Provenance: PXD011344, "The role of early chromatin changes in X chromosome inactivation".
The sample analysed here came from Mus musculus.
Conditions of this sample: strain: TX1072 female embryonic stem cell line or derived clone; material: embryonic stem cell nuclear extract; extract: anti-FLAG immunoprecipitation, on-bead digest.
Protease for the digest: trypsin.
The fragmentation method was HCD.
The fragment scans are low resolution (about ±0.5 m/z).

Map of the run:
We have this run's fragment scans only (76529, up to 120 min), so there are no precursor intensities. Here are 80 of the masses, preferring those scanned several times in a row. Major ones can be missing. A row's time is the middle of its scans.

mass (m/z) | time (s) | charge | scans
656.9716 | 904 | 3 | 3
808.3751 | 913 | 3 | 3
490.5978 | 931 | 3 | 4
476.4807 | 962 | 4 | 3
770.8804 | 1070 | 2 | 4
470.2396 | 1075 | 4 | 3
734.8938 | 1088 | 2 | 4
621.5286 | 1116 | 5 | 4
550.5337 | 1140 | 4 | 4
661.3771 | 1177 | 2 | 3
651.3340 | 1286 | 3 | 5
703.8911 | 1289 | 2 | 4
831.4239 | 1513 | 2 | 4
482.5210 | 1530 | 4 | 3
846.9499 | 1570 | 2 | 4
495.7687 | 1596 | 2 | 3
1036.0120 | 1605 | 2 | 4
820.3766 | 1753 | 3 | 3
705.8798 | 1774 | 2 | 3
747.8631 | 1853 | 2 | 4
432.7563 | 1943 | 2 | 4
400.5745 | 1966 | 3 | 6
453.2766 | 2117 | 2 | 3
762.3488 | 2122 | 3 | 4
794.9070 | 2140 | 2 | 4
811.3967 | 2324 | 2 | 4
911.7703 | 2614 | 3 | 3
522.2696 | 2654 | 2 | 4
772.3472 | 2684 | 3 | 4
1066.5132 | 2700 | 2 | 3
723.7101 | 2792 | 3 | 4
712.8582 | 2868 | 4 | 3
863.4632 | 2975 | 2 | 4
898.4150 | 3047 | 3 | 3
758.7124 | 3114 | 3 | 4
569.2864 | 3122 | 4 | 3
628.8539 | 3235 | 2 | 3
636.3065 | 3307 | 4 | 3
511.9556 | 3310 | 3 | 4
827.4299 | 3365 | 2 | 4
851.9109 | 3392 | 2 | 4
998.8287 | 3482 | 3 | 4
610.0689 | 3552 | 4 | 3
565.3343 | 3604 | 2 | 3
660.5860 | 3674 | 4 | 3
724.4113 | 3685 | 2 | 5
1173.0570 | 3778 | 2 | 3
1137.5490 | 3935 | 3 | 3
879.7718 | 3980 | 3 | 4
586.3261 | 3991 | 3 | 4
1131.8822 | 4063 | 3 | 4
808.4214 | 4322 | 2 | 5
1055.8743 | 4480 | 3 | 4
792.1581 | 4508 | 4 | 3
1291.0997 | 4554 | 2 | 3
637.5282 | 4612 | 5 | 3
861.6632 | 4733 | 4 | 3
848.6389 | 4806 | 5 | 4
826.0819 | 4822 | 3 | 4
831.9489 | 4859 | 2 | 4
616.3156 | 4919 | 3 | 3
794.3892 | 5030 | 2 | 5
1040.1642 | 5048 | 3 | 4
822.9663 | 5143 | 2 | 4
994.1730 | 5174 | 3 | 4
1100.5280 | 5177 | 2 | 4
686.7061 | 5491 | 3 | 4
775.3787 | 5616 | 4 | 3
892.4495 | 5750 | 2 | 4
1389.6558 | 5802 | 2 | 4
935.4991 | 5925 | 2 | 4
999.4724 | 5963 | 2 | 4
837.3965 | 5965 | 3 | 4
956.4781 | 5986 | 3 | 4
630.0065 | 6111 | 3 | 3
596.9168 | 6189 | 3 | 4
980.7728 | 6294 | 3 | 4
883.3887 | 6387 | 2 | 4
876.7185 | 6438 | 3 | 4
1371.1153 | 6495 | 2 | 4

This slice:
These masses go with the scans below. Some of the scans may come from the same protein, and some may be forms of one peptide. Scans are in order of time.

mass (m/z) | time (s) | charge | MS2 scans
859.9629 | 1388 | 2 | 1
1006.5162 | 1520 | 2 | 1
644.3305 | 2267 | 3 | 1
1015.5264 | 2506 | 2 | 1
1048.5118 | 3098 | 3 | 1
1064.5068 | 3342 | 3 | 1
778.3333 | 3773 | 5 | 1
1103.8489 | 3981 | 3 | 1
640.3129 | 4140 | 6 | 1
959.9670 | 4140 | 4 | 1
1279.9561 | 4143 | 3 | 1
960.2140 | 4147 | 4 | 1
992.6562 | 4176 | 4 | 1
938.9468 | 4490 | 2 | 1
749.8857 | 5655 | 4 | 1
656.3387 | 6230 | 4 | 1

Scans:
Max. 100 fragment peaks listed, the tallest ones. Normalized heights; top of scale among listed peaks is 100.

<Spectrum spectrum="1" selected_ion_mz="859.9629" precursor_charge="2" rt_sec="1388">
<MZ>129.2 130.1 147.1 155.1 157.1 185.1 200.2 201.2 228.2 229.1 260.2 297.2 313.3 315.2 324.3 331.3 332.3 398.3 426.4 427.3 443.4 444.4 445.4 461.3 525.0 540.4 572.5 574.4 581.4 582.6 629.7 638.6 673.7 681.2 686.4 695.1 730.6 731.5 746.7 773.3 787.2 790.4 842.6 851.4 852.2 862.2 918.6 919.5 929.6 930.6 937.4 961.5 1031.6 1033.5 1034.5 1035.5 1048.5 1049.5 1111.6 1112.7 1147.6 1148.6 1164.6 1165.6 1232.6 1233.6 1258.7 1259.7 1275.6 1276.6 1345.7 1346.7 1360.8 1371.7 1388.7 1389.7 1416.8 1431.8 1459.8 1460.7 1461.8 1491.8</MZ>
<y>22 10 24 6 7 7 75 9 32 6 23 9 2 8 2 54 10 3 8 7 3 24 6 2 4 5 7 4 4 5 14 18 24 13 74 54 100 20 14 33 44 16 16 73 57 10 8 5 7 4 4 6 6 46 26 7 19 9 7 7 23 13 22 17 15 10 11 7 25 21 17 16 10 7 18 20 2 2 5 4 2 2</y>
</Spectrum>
What it could be:
- NISFGRDQDNKIAIK (0.99)
Protein: Catenin delta-1 (Ctnnd1, P30999)
Explained peaks: 129.2: y1-H2O, 147.1: y1, 200.2: a2, 228.2: b2, 260.2: y2, 297.2: b3-H2O, 313.3: y3-H2O, 315.2: b3, 331.3: y3, 426.4: y4-H2O, 444.4: y4, 572.5: y5, 574.4: b10++, 638.6: b11++, 686.4: y6, 695.1: b12++, 730.6: b13++, 746.7: y13++, 787.2: b14++, 790.4: b7, 851.4: precursor-H2O++, 918.6: b8, 919.5: b8 13C, 929.6: y8, 930.6: y8 13C, 1033.5: b9, 1034.5: b9 13C, 1147.6: b10, 1148.6: b10 13C, 1275.6: b11, 1276.6: b11 13C, 1360.8: a12, 1371.7: b12-NH3, 1388.7: b12, 1431.8: a13, 1459.8: b13, 1460.7: b13 13C, 1491.8: y13

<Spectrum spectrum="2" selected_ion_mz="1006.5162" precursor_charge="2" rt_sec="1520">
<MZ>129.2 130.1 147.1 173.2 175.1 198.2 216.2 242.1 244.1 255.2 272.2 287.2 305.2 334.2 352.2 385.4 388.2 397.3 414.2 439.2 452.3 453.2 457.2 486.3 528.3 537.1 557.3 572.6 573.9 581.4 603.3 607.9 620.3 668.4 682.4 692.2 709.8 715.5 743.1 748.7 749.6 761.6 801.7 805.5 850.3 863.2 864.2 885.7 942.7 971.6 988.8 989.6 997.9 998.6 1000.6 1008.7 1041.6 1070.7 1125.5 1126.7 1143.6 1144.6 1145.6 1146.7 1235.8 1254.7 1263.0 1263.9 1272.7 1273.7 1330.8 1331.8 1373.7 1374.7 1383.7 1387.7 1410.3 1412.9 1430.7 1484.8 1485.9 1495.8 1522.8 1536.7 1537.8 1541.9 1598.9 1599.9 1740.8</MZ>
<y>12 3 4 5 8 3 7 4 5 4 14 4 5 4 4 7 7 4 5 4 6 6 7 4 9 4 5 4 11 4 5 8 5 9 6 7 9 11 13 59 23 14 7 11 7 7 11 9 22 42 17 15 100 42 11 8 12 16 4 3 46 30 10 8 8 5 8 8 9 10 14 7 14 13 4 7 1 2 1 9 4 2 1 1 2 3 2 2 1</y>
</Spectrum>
What it could be:
- KNGNGGPGPYVGQAGTATLPR (0.99)
Protein: Catenin delta-1 (Ctnnd1, P30999)
Explained peaks: 175.1: y1, 255.2: y2-NH3, 272.2: y2 or a3, 385.4: y3, 397.3: b4-NH3, 414.2: b4, 486.3: y4, 528.3: b6, 557.3: y5, 682.4: b8, 715.5: y7, 743.1: y15++, 805.5: b18-H2O++, 885.7: y19++, 942.7: y20++, 971.6: y10, 997.9: precursor-H2O++, 1041.6: b11, 1070.7: y11, 1330.8: y13, 1331.8: y13 13C, 1387.7: y14, 1484.8: y15, 1485.9: y15 13C, 1541.9: y16, 1598.9: y17, 1740.8: b19

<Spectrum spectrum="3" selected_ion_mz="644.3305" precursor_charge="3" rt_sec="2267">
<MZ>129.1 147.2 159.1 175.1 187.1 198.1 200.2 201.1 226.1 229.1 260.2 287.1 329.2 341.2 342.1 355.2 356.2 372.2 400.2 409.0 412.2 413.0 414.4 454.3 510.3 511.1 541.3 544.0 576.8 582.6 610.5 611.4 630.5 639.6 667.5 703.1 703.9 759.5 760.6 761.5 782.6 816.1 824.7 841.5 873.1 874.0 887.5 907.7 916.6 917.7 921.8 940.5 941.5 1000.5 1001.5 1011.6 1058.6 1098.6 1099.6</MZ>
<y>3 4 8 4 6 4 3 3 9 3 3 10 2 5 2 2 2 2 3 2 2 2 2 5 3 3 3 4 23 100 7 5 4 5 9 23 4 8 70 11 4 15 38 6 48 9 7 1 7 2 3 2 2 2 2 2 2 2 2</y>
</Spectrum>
What it could be:
- VSPQDANSLMANGTLTRR (0.99)
Protein: Catenin delta-1 (Ctnnd1, P30999)
Explained peaks: 159.1: a2, 175.1: y1, 187.1: b2, 412.2: b4, 582.6: y16+++, 610.5: y11++, 667.5: y12++, 703.1: y13++, 760.6: y14++, 824.7: y15++, 873.1: y16++, 916.6: y17++, 1001.5: y9-H2O

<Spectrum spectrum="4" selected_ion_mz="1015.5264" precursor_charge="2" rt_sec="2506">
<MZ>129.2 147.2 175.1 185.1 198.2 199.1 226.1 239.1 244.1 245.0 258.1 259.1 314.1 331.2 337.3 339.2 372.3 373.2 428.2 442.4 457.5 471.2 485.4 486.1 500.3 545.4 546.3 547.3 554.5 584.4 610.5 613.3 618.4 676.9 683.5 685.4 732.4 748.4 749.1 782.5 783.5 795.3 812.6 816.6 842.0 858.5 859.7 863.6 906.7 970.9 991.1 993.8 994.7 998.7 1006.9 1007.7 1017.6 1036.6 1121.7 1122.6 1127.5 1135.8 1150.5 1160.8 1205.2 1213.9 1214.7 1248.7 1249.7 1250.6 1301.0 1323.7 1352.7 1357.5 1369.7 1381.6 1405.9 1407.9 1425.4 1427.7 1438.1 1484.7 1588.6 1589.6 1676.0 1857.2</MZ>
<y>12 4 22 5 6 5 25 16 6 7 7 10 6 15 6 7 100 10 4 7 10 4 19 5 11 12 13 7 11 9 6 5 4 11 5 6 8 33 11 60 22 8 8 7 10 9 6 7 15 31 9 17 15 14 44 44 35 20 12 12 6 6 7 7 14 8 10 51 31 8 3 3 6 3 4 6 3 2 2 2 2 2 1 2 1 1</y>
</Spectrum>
What it could be:
- VRVSPQDANSLMANGTLTR (0.90)
Protein: Catenin delta-1 (Ctnnd1, P30999)
Explained peaks: 175.1: y1, 239.1: b2-NH3, 258.1: y2-H2O, 259.1: y2-NH3, 337.3: b3-H2O, 372.3: y3-NH3, 373.2: y3-NH3 13C, 442.4: b4, 584.4: b11++, 685.4: b13++, 732.4: y7, 782.5: b7, 783.5: b7 13C, 863.6: y8, 1006.9: precursor-H2O++, 1036.6: b10-H2O, 1150.5: b11-NH3, 1248.7: y12, 1249.7: y12 13C, 1352.7: b13-NH3, 1369.7: b13

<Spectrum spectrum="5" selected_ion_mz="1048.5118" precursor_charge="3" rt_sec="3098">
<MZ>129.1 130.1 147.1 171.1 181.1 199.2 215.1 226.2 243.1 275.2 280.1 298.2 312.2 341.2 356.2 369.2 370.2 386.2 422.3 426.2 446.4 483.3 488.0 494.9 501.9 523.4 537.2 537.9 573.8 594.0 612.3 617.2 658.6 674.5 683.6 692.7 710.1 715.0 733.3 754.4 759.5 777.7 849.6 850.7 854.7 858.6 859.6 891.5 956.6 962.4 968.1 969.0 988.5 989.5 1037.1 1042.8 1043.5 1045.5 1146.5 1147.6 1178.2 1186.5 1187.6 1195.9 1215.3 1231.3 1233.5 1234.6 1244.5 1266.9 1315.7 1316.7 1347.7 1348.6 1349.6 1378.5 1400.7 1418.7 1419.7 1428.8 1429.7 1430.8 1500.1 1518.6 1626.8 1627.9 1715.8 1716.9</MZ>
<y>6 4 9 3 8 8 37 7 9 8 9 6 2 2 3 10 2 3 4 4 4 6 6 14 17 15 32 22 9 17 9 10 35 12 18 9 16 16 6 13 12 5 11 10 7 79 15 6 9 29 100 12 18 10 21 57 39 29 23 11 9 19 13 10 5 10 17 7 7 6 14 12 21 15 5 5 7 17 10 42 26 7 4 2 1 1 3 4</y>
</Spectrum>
What it could be:
- EIPQAERYQEALPTVANSTGPHAASCFGAK (0.98)
Protein: Catenin delta-1 (Ctnnd1, P30999)
Explained peaks: 147.1: y1, 215.1: a2, 243.1: b2, 275.2: y3, 312.2: a3, 422.3: y4, 446.4: y9++, 523.4: y11++, 573.8: y12++, 612.3: y6, 617.2: y13++, 658.6: b11++, 674.5: y14++, 710.1: y15++, 715.0: b12++, 754.4: y8, 759.5: y16++, 849.6: y18-H2O++, 854.7: b15-H2O++, 858.6: y18++, 891.5: y9, 968.1: y28+++, 988.5: y10, 989.5: y10 13C, 1042.8: precursor-H2O+++, 1045.5: y11, 1146.5: y12, 1147.6: y12 13C, 1186.5: b22-H2O++, 1195.9: b22++, 1231.3: b23++, 1233.5: y13, 1234.6: y13 13C, 1244.5: b10, 1266.9: b24++, 1315.7: b11, 1316.7: b11 13C, 1347.7: y14, 1348.6: y14 13C, 1418.7: y15, 1419.7: y15 13C, 1428.8: b12, 1429.7: b12 13C, 1626.8: b14, 1627.9: b14 13C, 1715.8: y18, 1716.9: y18 13C

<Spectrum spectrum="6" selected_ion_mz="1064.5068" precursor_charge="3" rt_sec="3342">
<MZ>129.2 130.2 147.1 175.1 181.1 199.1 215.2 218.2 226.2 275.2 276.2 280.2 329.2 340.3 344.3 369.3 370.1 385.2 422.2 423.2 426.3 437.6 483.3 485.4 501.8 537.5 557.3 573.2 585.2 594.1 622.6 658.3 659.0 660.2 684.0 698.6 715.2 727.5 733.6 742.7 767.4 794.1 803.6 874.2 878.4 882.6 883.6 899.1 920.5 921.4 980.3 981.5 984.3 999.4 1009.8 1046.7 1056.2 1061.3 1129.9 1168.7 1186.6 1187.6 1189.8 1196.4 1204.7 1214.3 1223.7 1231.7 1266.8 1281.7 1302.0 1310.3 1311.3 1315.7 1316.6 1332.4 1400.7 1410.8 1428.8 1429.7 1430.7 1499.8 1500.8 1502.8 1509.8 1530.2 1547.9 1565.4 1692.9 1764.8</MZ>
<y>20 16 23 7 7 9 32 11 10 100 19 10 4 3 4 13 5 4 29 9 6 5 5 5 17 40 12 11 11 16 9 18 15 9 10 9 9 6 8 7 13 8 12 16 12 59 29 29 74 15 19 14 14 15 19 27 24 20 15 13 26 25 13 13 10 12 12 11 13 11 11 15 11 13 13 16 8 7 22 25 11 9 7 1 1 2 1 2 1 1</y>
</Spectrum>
Compared with scan 5, the neutral mass is about 47.99 Da heavier. The peaks in common include scan 5's b11, b11++, b12, b12++, b24++, y1, y3 and y4. Moved by the same mass, divided by the ion's charge: that scan's y13 to 1281.7, y14++ to 698.6, y15++ to 733.6, y18++ to 882.6.
What it could be:
- EIPQAERYQEALPTVANSTGPHAASC(+47.98)FGAK (0.90)
Protein: Catenin delta-1 (Ctnnd1, P30999)
Explained peaks: 129.2: y1-H2O, 147.1: y1, 215.2: a2, 218.2: y2, 275.2: y3, 340.3: b3, 422.2: y4, 423.2: y4 13C, 573.2: y5, 658.3: b11++, 698.6: y14++, 715.2: b12++, 733.6: y15++, 882.6: y18++, 899.1: b16++, 999.4: b18++, 1186.6: b22-H2O++, 1266.8: b24++, 1281.7: y13, 1310.3: b25++, 1315.7: b11, 1316.6: b11 13C, 1400.7: a12, 1410.8: b12-H2O, 1428.8: b12

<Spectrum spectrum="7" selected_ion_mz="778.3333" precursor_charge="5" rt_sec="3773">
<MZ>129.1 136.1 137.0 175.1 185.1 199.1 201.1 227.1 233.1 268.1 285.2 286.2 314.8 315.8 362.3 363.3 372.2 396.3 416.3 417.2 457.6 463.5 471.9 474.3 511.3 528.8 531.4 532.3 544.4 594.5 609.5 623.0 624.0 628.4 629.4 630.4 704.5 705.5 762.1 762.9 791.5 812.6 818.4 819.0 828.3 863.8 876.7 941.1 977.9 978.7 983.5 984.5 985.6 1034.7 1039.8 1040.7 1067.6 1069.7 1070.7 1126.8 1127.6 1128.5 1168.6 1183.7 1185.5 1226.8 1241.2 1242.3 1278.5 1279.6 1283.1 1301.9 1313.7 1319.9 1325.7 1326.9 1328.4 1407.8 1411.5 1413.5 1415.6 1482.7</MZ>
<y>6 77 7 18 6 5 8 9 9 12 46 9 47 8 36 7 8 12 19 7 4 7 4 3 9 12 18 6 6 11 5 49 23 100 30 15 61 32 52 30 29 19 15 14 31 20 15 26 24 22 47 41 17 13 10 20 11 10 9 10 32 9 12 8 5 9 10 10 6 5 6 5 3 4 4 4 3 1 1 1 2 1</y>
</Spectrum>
What it could be:
- FHPEPYGLEDDQRSMGYDDLDYGMMSDYGTARR (0.99)
Protein: Catenin delta-1 (Ctnnd1, P30999)
Explained peaks: 136.1: immonium Y, 175.1: y1, 285.2: b2, 362.3: y6++, 463.5: y8++, 511.3: b4, 528.8: y9++, 594.5: y10++, 623.0: y11++ or y16+++, 704.5: y12++, 762.1: y13++, 818.4: y14++, 828.3: b7, 983.5: y25+++, 1039.8: y27+++, 1069.7: b18++, 1126.8: b19++ or y29+++, 1183.7: b20++, 1185.5: b10, 1241.2: b21++, 1313.7: b22-H2O++

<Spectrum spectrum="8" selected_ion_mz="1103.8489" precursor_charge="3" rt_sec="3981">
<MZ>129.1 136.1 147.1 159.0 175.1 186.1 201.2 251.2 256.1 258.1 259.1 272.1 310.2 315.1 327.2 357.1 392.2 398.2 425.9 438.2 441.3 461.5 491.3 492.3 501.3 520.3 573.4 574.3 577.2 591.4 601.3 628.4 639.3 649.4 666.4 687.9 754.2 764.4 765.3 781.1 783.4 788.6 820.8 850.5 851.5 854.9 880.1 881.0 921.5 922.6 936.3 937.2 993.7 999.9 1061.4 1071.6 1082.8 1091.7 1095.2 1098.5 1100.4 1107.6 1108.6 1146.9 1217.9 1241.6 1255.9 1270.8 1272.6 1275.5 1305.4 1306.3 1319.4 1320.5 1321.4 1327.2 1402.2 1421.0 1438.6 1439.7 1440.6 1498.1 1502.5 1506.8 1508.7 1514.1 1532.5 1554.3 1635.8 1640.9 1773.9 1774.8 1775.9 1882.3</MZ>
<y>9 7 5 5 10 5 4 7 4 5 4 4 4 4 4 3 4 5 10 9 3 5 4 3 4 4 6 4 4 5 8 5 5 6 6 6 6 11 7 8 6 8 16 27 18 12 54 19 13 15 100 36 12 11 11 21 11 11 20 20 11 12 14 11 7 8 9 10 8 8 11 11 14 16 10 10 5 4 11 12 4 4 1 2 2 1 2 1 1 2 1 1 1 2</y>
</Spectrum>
What it could be:
- LRSYEDM(+15.99)IGEEVPPDQYYWAPLAQHER isolated at M+1 (0.98)
Protein: Catenin delta-1 (Ctnnd1, P30999)
Explained peaks: 136.1: immonium Y, 159.0: immonium W, 175.1: y1, 357.1: b3, 425.9: y7++, 441.3: y3, 461.5: y8++, 520.3: b4, 649.4: b5, 764.4: b6, 765.3: b6 13C, 850.5: y7, 851.5: y7 13C, 921.5: y8, 936.3: y15++, 1107.6: y9, 1270.8: y10, 1438.6: b12, 1439.7: b12 13C, 1773.9: y14, 1774.8: y14 13C

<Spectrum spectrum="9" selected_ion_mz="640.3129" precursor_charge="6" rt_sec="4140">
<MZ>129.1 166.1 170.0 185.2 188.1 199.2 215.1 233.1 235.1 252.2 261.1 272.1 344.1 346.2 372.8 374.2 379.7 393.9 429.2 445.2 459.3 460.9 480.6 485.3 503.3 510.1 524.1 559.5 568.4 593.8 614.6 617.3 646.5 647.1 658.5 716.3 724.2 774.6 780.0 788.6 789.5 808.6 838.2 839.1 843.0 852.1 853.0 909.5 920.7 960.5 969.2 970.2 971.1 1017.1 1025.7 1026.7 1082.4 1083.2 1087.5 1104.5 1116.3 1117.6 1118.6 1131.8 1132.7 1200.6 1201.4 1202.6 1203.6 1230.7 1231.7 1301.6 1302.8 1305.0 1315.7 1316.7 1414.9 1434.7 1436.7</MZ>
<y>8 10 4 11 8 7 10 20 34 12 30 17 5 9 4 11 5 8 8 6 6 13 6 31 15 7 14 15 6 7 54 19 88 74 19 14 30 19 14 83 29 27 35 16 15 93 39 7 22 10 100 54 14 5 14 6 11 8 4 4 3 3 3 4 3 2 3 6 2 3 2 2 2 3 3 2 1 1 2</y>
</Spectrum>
What it could be:
- MEIVDHALHALTDEVIIPHSGWEREPNEDCKPR (0.99)
Protein: Catenin delta-1 (Ctnnd1, P30999)
Explained peaks: 233.1: a2, 252.2: y4++, 261.1: b2, 272.1: y2, 346.2: a3, 374.2: b3, 445.2: a4, 485.3: y4-H2O, 503.3: y4, 524.1: b9++, 559.5: b10++, 646.5: y16+++, 724.2: b13++, 780.0: y12++, 788.6: b14++, 808.6: y13++, 838.2: b15++, 852.1: y14++, 909.5: b8, 920.7: y15++, 969.2: y16++, 1025.7: y17++, 1082.4: y18++, 1087.5: y9, 1117.6: b10, 1202.6: a11, 1230.7: b11, 1231.7: b11 13C

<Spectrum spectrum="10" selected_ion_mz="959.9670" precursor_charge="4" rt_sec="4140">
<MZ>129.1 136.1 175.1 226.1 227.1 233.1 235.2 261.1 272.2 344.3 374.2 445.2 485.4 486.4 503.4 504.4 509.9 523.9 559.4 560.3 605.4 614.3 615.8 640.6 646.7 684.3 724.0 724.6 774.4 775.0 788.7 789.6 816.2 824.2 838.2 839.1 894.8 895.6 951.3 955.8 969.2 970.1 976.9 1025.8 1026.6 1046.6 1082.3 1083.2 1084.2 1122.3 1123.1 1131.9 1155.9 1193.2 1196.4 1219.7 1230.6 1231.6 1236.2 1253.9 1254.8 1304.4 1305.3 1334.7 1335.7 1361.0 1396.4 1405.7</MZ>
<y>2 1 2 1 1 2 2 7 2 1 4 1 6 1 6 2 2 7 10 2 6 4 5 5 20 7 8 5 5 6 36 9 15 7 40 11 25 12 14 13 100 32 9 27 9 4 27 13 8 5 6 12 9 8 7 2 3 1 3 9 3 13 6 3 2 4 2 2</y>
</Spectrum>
The same neutral mass as scan 9, at another charge and at about the same time. Shared peaks include scan 9's b14++, b15++, y2, y4, y16++, y16+++, y17++ and y18++.
What it could be:
- MEIVDHALHALTDEVIIPHSGWEREPNEDCKPR (0.99)
Protein: Catenin delta-1 (Ctnnd1, P30999)
Explained peaks: 175.1: y1, 233.1: a2, 261.1: b2, 272.2: y2, 485.4: y4-H2O, 486.4: y4-H2O 13C, 503.4: y4, 504.4: y4 13C, 523.9: b9++, 559.4: b10++, 615.8: b11++, 646.7: y16+++, 684.3: y17+++, 724.0: b13++, 788.7: b14++, 838.2: b15++, 894.8: b16++, 951.3: b17++, 955.8: precursor-H2O++++, 969.2: y16++, 976.9: y25+++, 1025.8: y17++, 1046.6: b9, 1082.3: y18++, 1131.9: y19++, 1193.2: y31+++, 1196.4: y20++, 1230.6: b11, 1231.6: b11 13C, 1236.2: y32+++, 1253.9: y21++, 1304.4: y22++, 1361.0: y23++

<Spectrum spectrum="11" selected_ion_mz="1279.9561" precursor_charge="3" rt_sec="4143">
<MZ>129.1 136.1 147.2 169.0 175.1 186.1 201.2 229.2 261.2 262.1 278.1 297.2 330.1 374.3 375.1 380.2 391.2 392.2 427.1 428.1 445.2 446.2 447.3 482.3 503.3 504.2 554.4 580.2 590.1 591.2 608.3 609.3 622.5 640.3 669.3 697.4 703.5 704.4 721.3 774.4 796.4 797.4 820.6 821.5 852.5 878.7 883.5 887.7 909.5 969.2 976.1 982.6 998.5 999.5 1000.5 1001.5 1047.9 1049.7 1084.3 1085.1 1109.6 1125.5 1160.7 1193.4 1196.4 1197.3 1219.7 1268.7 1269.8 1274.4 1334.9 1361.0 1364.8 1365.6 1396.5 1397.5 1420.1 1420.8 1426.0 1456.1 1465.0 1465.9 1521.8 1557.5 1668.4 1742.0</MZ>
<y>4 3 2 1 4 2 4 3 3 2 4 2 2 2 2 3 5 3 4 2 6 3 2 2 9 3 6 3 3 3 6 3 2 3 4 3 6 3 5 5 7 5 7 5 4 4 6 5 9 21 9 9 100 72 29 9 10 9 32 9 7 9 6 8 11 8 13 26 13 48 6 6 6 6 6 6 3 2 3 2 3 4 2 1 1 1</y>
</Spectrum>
What it could be:
- MEIVDHALHALTDEVIIPHSGWEREPN(+0.98)EDCKPR (0.50)
- MEIVDHALHALTDEVIIPHSGWEREPNEDCKPR isolated at M+1 (0.20)
Deamidation and a 13C precursor both add about 1 Da.
Protein: Catenin delta-1 (Ctnnd1, P30999), if the peptide is right
Explained peaks, assuming the first: 175.1: y1, 261.2: b2, 503.3: y4, 504.2: y4 13C, 697.4: a6, 796.4: b7, 797.4: b7 13C, 852.5: y14++, 909.5: b8, 969.2: y16++, 1084.3: y28+++, 1193.4: y31+++, 1196.4: y20++, 1274.4: precursor-H2O+++

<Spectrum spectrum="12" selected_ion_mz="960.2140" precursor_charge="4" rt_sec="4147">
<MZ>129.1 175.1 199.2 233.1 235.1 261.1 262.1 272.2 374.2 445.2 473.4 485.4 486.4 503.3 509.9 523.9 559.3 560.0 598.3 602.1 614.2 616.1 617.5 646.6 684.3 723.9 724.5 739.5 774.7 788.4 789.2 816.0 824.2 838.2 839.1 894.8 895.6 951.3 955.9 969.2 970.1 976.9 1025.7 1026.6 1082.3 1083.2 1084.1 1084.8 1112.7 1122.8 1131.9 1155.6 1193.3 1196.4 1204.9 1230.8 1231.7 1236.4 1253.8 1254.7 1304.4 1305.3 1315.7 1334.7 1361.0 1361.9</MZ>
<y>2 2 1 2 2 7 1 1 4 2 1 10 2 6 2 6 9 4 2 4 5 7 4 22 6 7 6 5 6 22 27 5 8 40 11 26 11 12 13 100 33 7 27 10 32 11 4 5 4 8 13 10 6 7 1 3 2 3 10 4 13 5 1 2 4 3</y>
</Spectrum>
What it could be:
- MEIVDHALHALTDEVIIPHSGWEREPN(+0.98)EDCKPR (0.40)
- MEIVDHALHALTDEVIIPHSGWER(+0.98)EPNEDCKPR (0.40)
Too few site-determining ions to place the modification firmly.
Protein: Catenin delta-1 (Ctnnd1, P30999), if the peptide is right
Explained peaks, assuming the first: 175.1: y1, 233.1: a2, 261.1: b2, 272.2: y2, 374.2: b3, 485.4: y4-H2O, 486.4: y4-H2O 13C, 503.3: y4, 523.9: b9++, 559.3: b10++, 616.1: b11++, 646.6: y16+++, 723.9: b13++, 788.4: b14++, 838.2: b15++, 894.8: b16++, 951.3: b17++, 955.9: precursor-H2O++++, 969.2: y16++, 1082.3: y18++, 1155.6: y30+++, 1196.4: y20++, 1236.4: y32+++, 1253.8: y21++, 1304.4: y22++, 1361.0: y23++

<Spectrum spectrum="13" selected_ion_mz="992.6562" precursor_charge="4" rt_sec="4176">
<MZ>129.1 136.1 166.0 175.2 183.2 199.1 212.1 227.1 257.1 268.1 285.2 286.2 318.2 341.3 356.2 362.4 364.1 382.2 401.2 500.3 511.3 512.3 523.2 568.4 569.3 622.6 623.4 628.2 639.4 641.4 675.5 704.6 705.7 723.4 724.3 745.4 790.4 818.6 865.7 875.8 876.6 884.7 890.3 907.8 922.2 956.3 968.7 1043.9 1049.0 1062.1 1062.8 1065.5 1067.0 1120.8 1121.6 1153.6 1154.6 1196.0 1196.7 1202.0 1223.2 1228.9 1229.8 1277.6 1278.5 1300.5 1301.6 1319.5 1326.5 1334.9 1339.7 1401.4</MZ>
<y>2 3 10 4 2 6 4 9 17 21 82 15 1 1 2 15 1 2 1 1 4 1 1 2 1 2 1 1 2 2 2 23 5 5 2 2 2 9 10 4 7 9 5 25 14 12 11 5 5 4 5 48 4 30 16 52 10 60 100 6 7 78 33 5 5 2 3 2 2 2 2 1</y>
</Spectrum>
What it could be: unknown

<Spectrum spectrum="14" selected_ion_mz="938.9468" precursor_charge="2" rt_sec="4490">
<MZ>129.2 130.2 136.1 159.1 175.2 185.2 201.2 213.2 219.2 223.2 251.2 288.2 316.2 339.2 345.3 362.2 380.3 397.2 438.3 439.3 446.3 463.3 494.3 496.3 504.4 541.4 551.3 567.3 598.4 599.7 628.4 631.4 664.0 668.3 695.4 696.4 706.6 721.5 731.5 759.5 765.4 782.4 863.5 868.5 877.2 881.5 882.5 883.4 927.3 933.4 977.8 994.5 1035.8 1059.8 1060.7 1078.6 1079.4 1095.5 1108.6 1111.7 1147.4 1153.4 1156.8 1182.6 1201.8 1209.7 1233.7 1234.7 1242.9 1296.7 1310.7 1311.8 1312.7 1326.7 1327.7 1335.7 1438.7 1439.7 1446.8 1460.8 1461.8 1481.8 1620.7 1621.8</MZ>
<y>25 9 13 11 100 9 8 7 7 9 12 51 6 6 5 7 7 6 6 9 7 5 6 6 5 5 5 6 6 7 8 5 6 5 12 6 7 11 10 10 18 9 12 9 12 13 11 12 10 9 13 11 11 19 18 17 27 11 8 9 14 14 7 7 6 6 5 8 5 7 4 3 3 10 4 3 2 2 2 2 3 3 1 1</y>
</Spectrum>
What it could be:
- HIEWESVLTNTAGC(+47.98)LR (0.90)
Protein: Catenin delta-1 (Ctnnd1, P30999)
Explained peaks: 159.1: immonium W, 175.2: y1, 223.2: a2, 251.2: b2, 288.2: y2, 362.2: b3-H2O, 380.3: b3, 439.3: y3, 496.3: y4, 567.3: y5, 668.3: y6, 695.4: b5, 696.4: b5 13C, 765.4: y7-NH3 or b6-NH3, 782.4: y7 or b6, 863.5: b7-H2O, 881.5: b7, 883.4: y8, 994.5: b8, 1095.5: y10 or b9, 1182.6: y11, 1209.7: b10, 1310.7: b11, 1438.7: b13, 1439.7: b13 13C

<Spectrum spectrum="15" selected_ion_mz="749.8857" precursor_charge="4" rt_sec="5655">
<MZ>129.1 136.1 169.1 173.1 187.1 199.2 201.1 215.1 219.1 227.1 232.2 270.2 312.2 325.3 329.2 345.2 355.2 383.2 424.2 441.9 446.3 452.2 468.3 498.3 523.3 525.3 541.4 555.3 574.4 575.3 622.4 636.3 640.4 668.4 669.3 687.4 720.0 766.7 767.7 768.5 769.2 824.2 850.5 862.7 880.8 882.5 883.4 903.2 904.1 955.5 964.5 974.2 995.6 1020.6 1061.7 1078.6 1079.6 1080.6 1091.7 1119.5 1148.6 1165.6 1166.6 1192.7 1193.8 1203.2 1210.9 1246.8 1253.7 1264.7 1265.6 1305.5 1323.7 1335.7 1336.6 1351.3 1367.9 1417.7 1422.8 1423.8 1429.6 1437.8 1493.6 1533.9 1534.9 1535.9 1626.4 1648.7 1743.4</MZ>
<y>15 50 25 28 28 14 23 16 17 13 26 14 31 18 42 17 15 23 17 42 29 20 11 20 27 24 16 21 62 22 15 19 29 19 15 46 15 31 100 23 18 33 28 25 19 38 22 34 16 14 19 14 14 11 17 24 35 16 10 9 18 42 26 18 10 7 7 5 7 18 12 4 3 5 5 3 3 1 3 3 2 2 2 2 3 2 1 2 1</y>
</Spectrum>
What it could be:
- TVQPVPMGPDGLPVDASAVSNNYIQTLGR (0.99)
Protein: Catenin delta-1 (Ctnnd1, P30999)
Explained peaks: 136.1: immonium Y, 173.1: a2 or y3++, 201.1: b2, 215.1: y2-NH3, 232.2: y2, 329.2: b3, 345.2: y3, 446.3: y4, 525.3: b5, 574.4: y5, 575.3: y5 13C, 622.4: b6, 668.4: y12++, 687.4: y6, 850.5: y7, 903.2: y17++, 964.5: y8, 1078.6: y9, 1079.6: b11, 1080.6: b11 13C, 1148.6: y10-NH3, 1165.6: y10, 1166.6: y10 13C, 1192.7: b12, 1193.8: b12 13C, 1203.2: b24-H2O++, 1246.8: y11-H2O, 1264.7: y11, 1265.6: y11 13C, 1335.7: y12, 1336.6: y12 13C, 1422.8: y13

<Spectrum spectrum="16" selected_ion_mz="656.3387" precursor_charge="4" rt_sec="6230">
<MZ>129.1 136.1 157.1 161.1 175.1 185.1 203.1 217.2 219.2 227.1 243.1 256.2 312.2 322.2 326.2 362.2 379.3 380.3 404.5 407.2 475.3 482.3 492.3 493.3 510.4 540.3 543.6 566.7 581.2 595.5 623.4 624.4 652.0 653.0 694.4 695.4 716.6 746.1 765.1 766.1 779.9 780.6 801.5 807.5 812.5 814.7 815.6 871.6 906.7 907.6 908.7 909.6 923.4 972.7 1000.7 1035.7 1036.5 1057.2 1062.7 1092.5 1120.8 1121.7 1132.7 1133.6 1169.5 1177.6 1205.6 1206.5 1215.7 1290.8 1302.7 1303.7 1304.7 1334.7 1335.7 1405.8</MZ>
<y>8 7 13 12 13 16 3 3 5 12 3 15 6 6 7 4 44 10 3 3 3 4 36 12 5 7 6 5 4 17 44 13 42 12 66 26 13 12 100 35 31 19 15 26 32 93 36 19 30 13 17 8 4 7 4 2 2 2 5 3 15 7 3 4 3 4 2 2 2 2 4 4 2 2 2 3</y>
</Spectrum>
What it could be:
- GMPPPSNWRQPELPEVIAMLGFR (0.99)
Protein: Catenin delta-1 (Ctnnd1, P30999)
Explained peaks: 157.1: y1-H2O, 161.1: a2, 175.1: y1, 312.2: y5++, 322.2: y2, 362.2: y3-NH3, 379.3: y3, 380.3: y3 13C, 404.5: y7++, 475.3: y4-NH3, 492.3: y4, 493.3: y4 13C, 623.4: y5, 624.4: y5 13C, 652.0: precursor-H2O++++, 694.4: y6, 695.4: y6 13C, 746.1: b13++, 779.9: y20+++, 807.5: y7, 812.5: y21+++, 906.7: y8, 907.6: y8 13C, 908.7: b16++, 1000.7: b18++, 1035.7: y9, 1057.2: b19-H2O++, 1120.8: y19++, 1132.7: y10, 1133.6: b10-H2O

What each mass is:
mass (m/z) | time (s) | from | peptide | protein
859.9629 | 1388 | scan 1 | NISFGRDQDNKIAIK | Ctnnd1
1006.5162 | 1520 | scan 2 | KNGNGGPGPYVGQAGTATLPR | Ctnnd1
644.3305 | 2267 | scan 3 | VSPQDANSLMANGTLTRR | Ctnnd1
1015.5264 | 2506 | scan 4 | VRVSPQDANSLMANGTLTR | Ctnnd1
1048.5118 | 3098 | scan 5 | EIPQAERYQEALPTVANSTGPHAASCFGAK | Ctnnd1
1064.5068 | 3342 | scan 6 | EIPQAERYQEALPTVANSTGPHAASC(+47.98)FGAK | Ctnnd1
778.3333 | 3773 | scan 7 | FHPEPYGLEDDQRSMGYDDLDYGMMSDYGTARR | Ctnnd1
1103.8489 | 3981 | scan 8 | LRSYEDM(+15.99)IGEEVPPDQYYWAPLAQHER isolated at M+1 | Ctnnd1
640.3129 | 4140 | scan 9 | MEIVDHALHALTDEVIIPHSGWEREPNEDCKPR | Ctnnd1
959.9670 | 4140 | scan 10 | MEIVDHALHALTDEVIIPHSGWEREPNEDCKPR | Ctnnd1
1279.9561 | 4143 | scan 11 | MEIVDHALHALTDEVIIPHSGWEREPN(+0.98)EDCKPR (only a guess) | Ctnnd1, if the peptide is right
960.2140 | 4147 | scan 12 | MEIVDHALHALTDEVIIPHSGWEREPN(+0.98)EDCKPR (only a guess) | Ctnnd1, if the peptide is right
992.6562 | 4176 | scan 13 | not assigned | -
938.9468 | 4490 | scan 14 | HIEWESVLTNTAGC(+47.98)LR | Ctnnd1
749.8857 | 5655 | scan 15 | TVQPVPMGPDGLPVDASAVSNNYIQTLGR | Ctnnd1
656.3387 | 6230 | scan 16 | GMPPPSNWRQPELPEVIAMLGFR | Ctnnd1

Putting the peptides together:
- Scans 1, 2, 3, 4, 5, 6, 7, 8, 9, 10, 14, 15 and 16: 11 peptides of Catenin delta-1 (Ctnnd1, P30999). These scans cover residues 44-63, 152-180, 184-204, 275-307, 318-344, 356-378, 434-448, 487-535 and 593-622 of its 938 residues. Scans 11 and 12 may belong here too.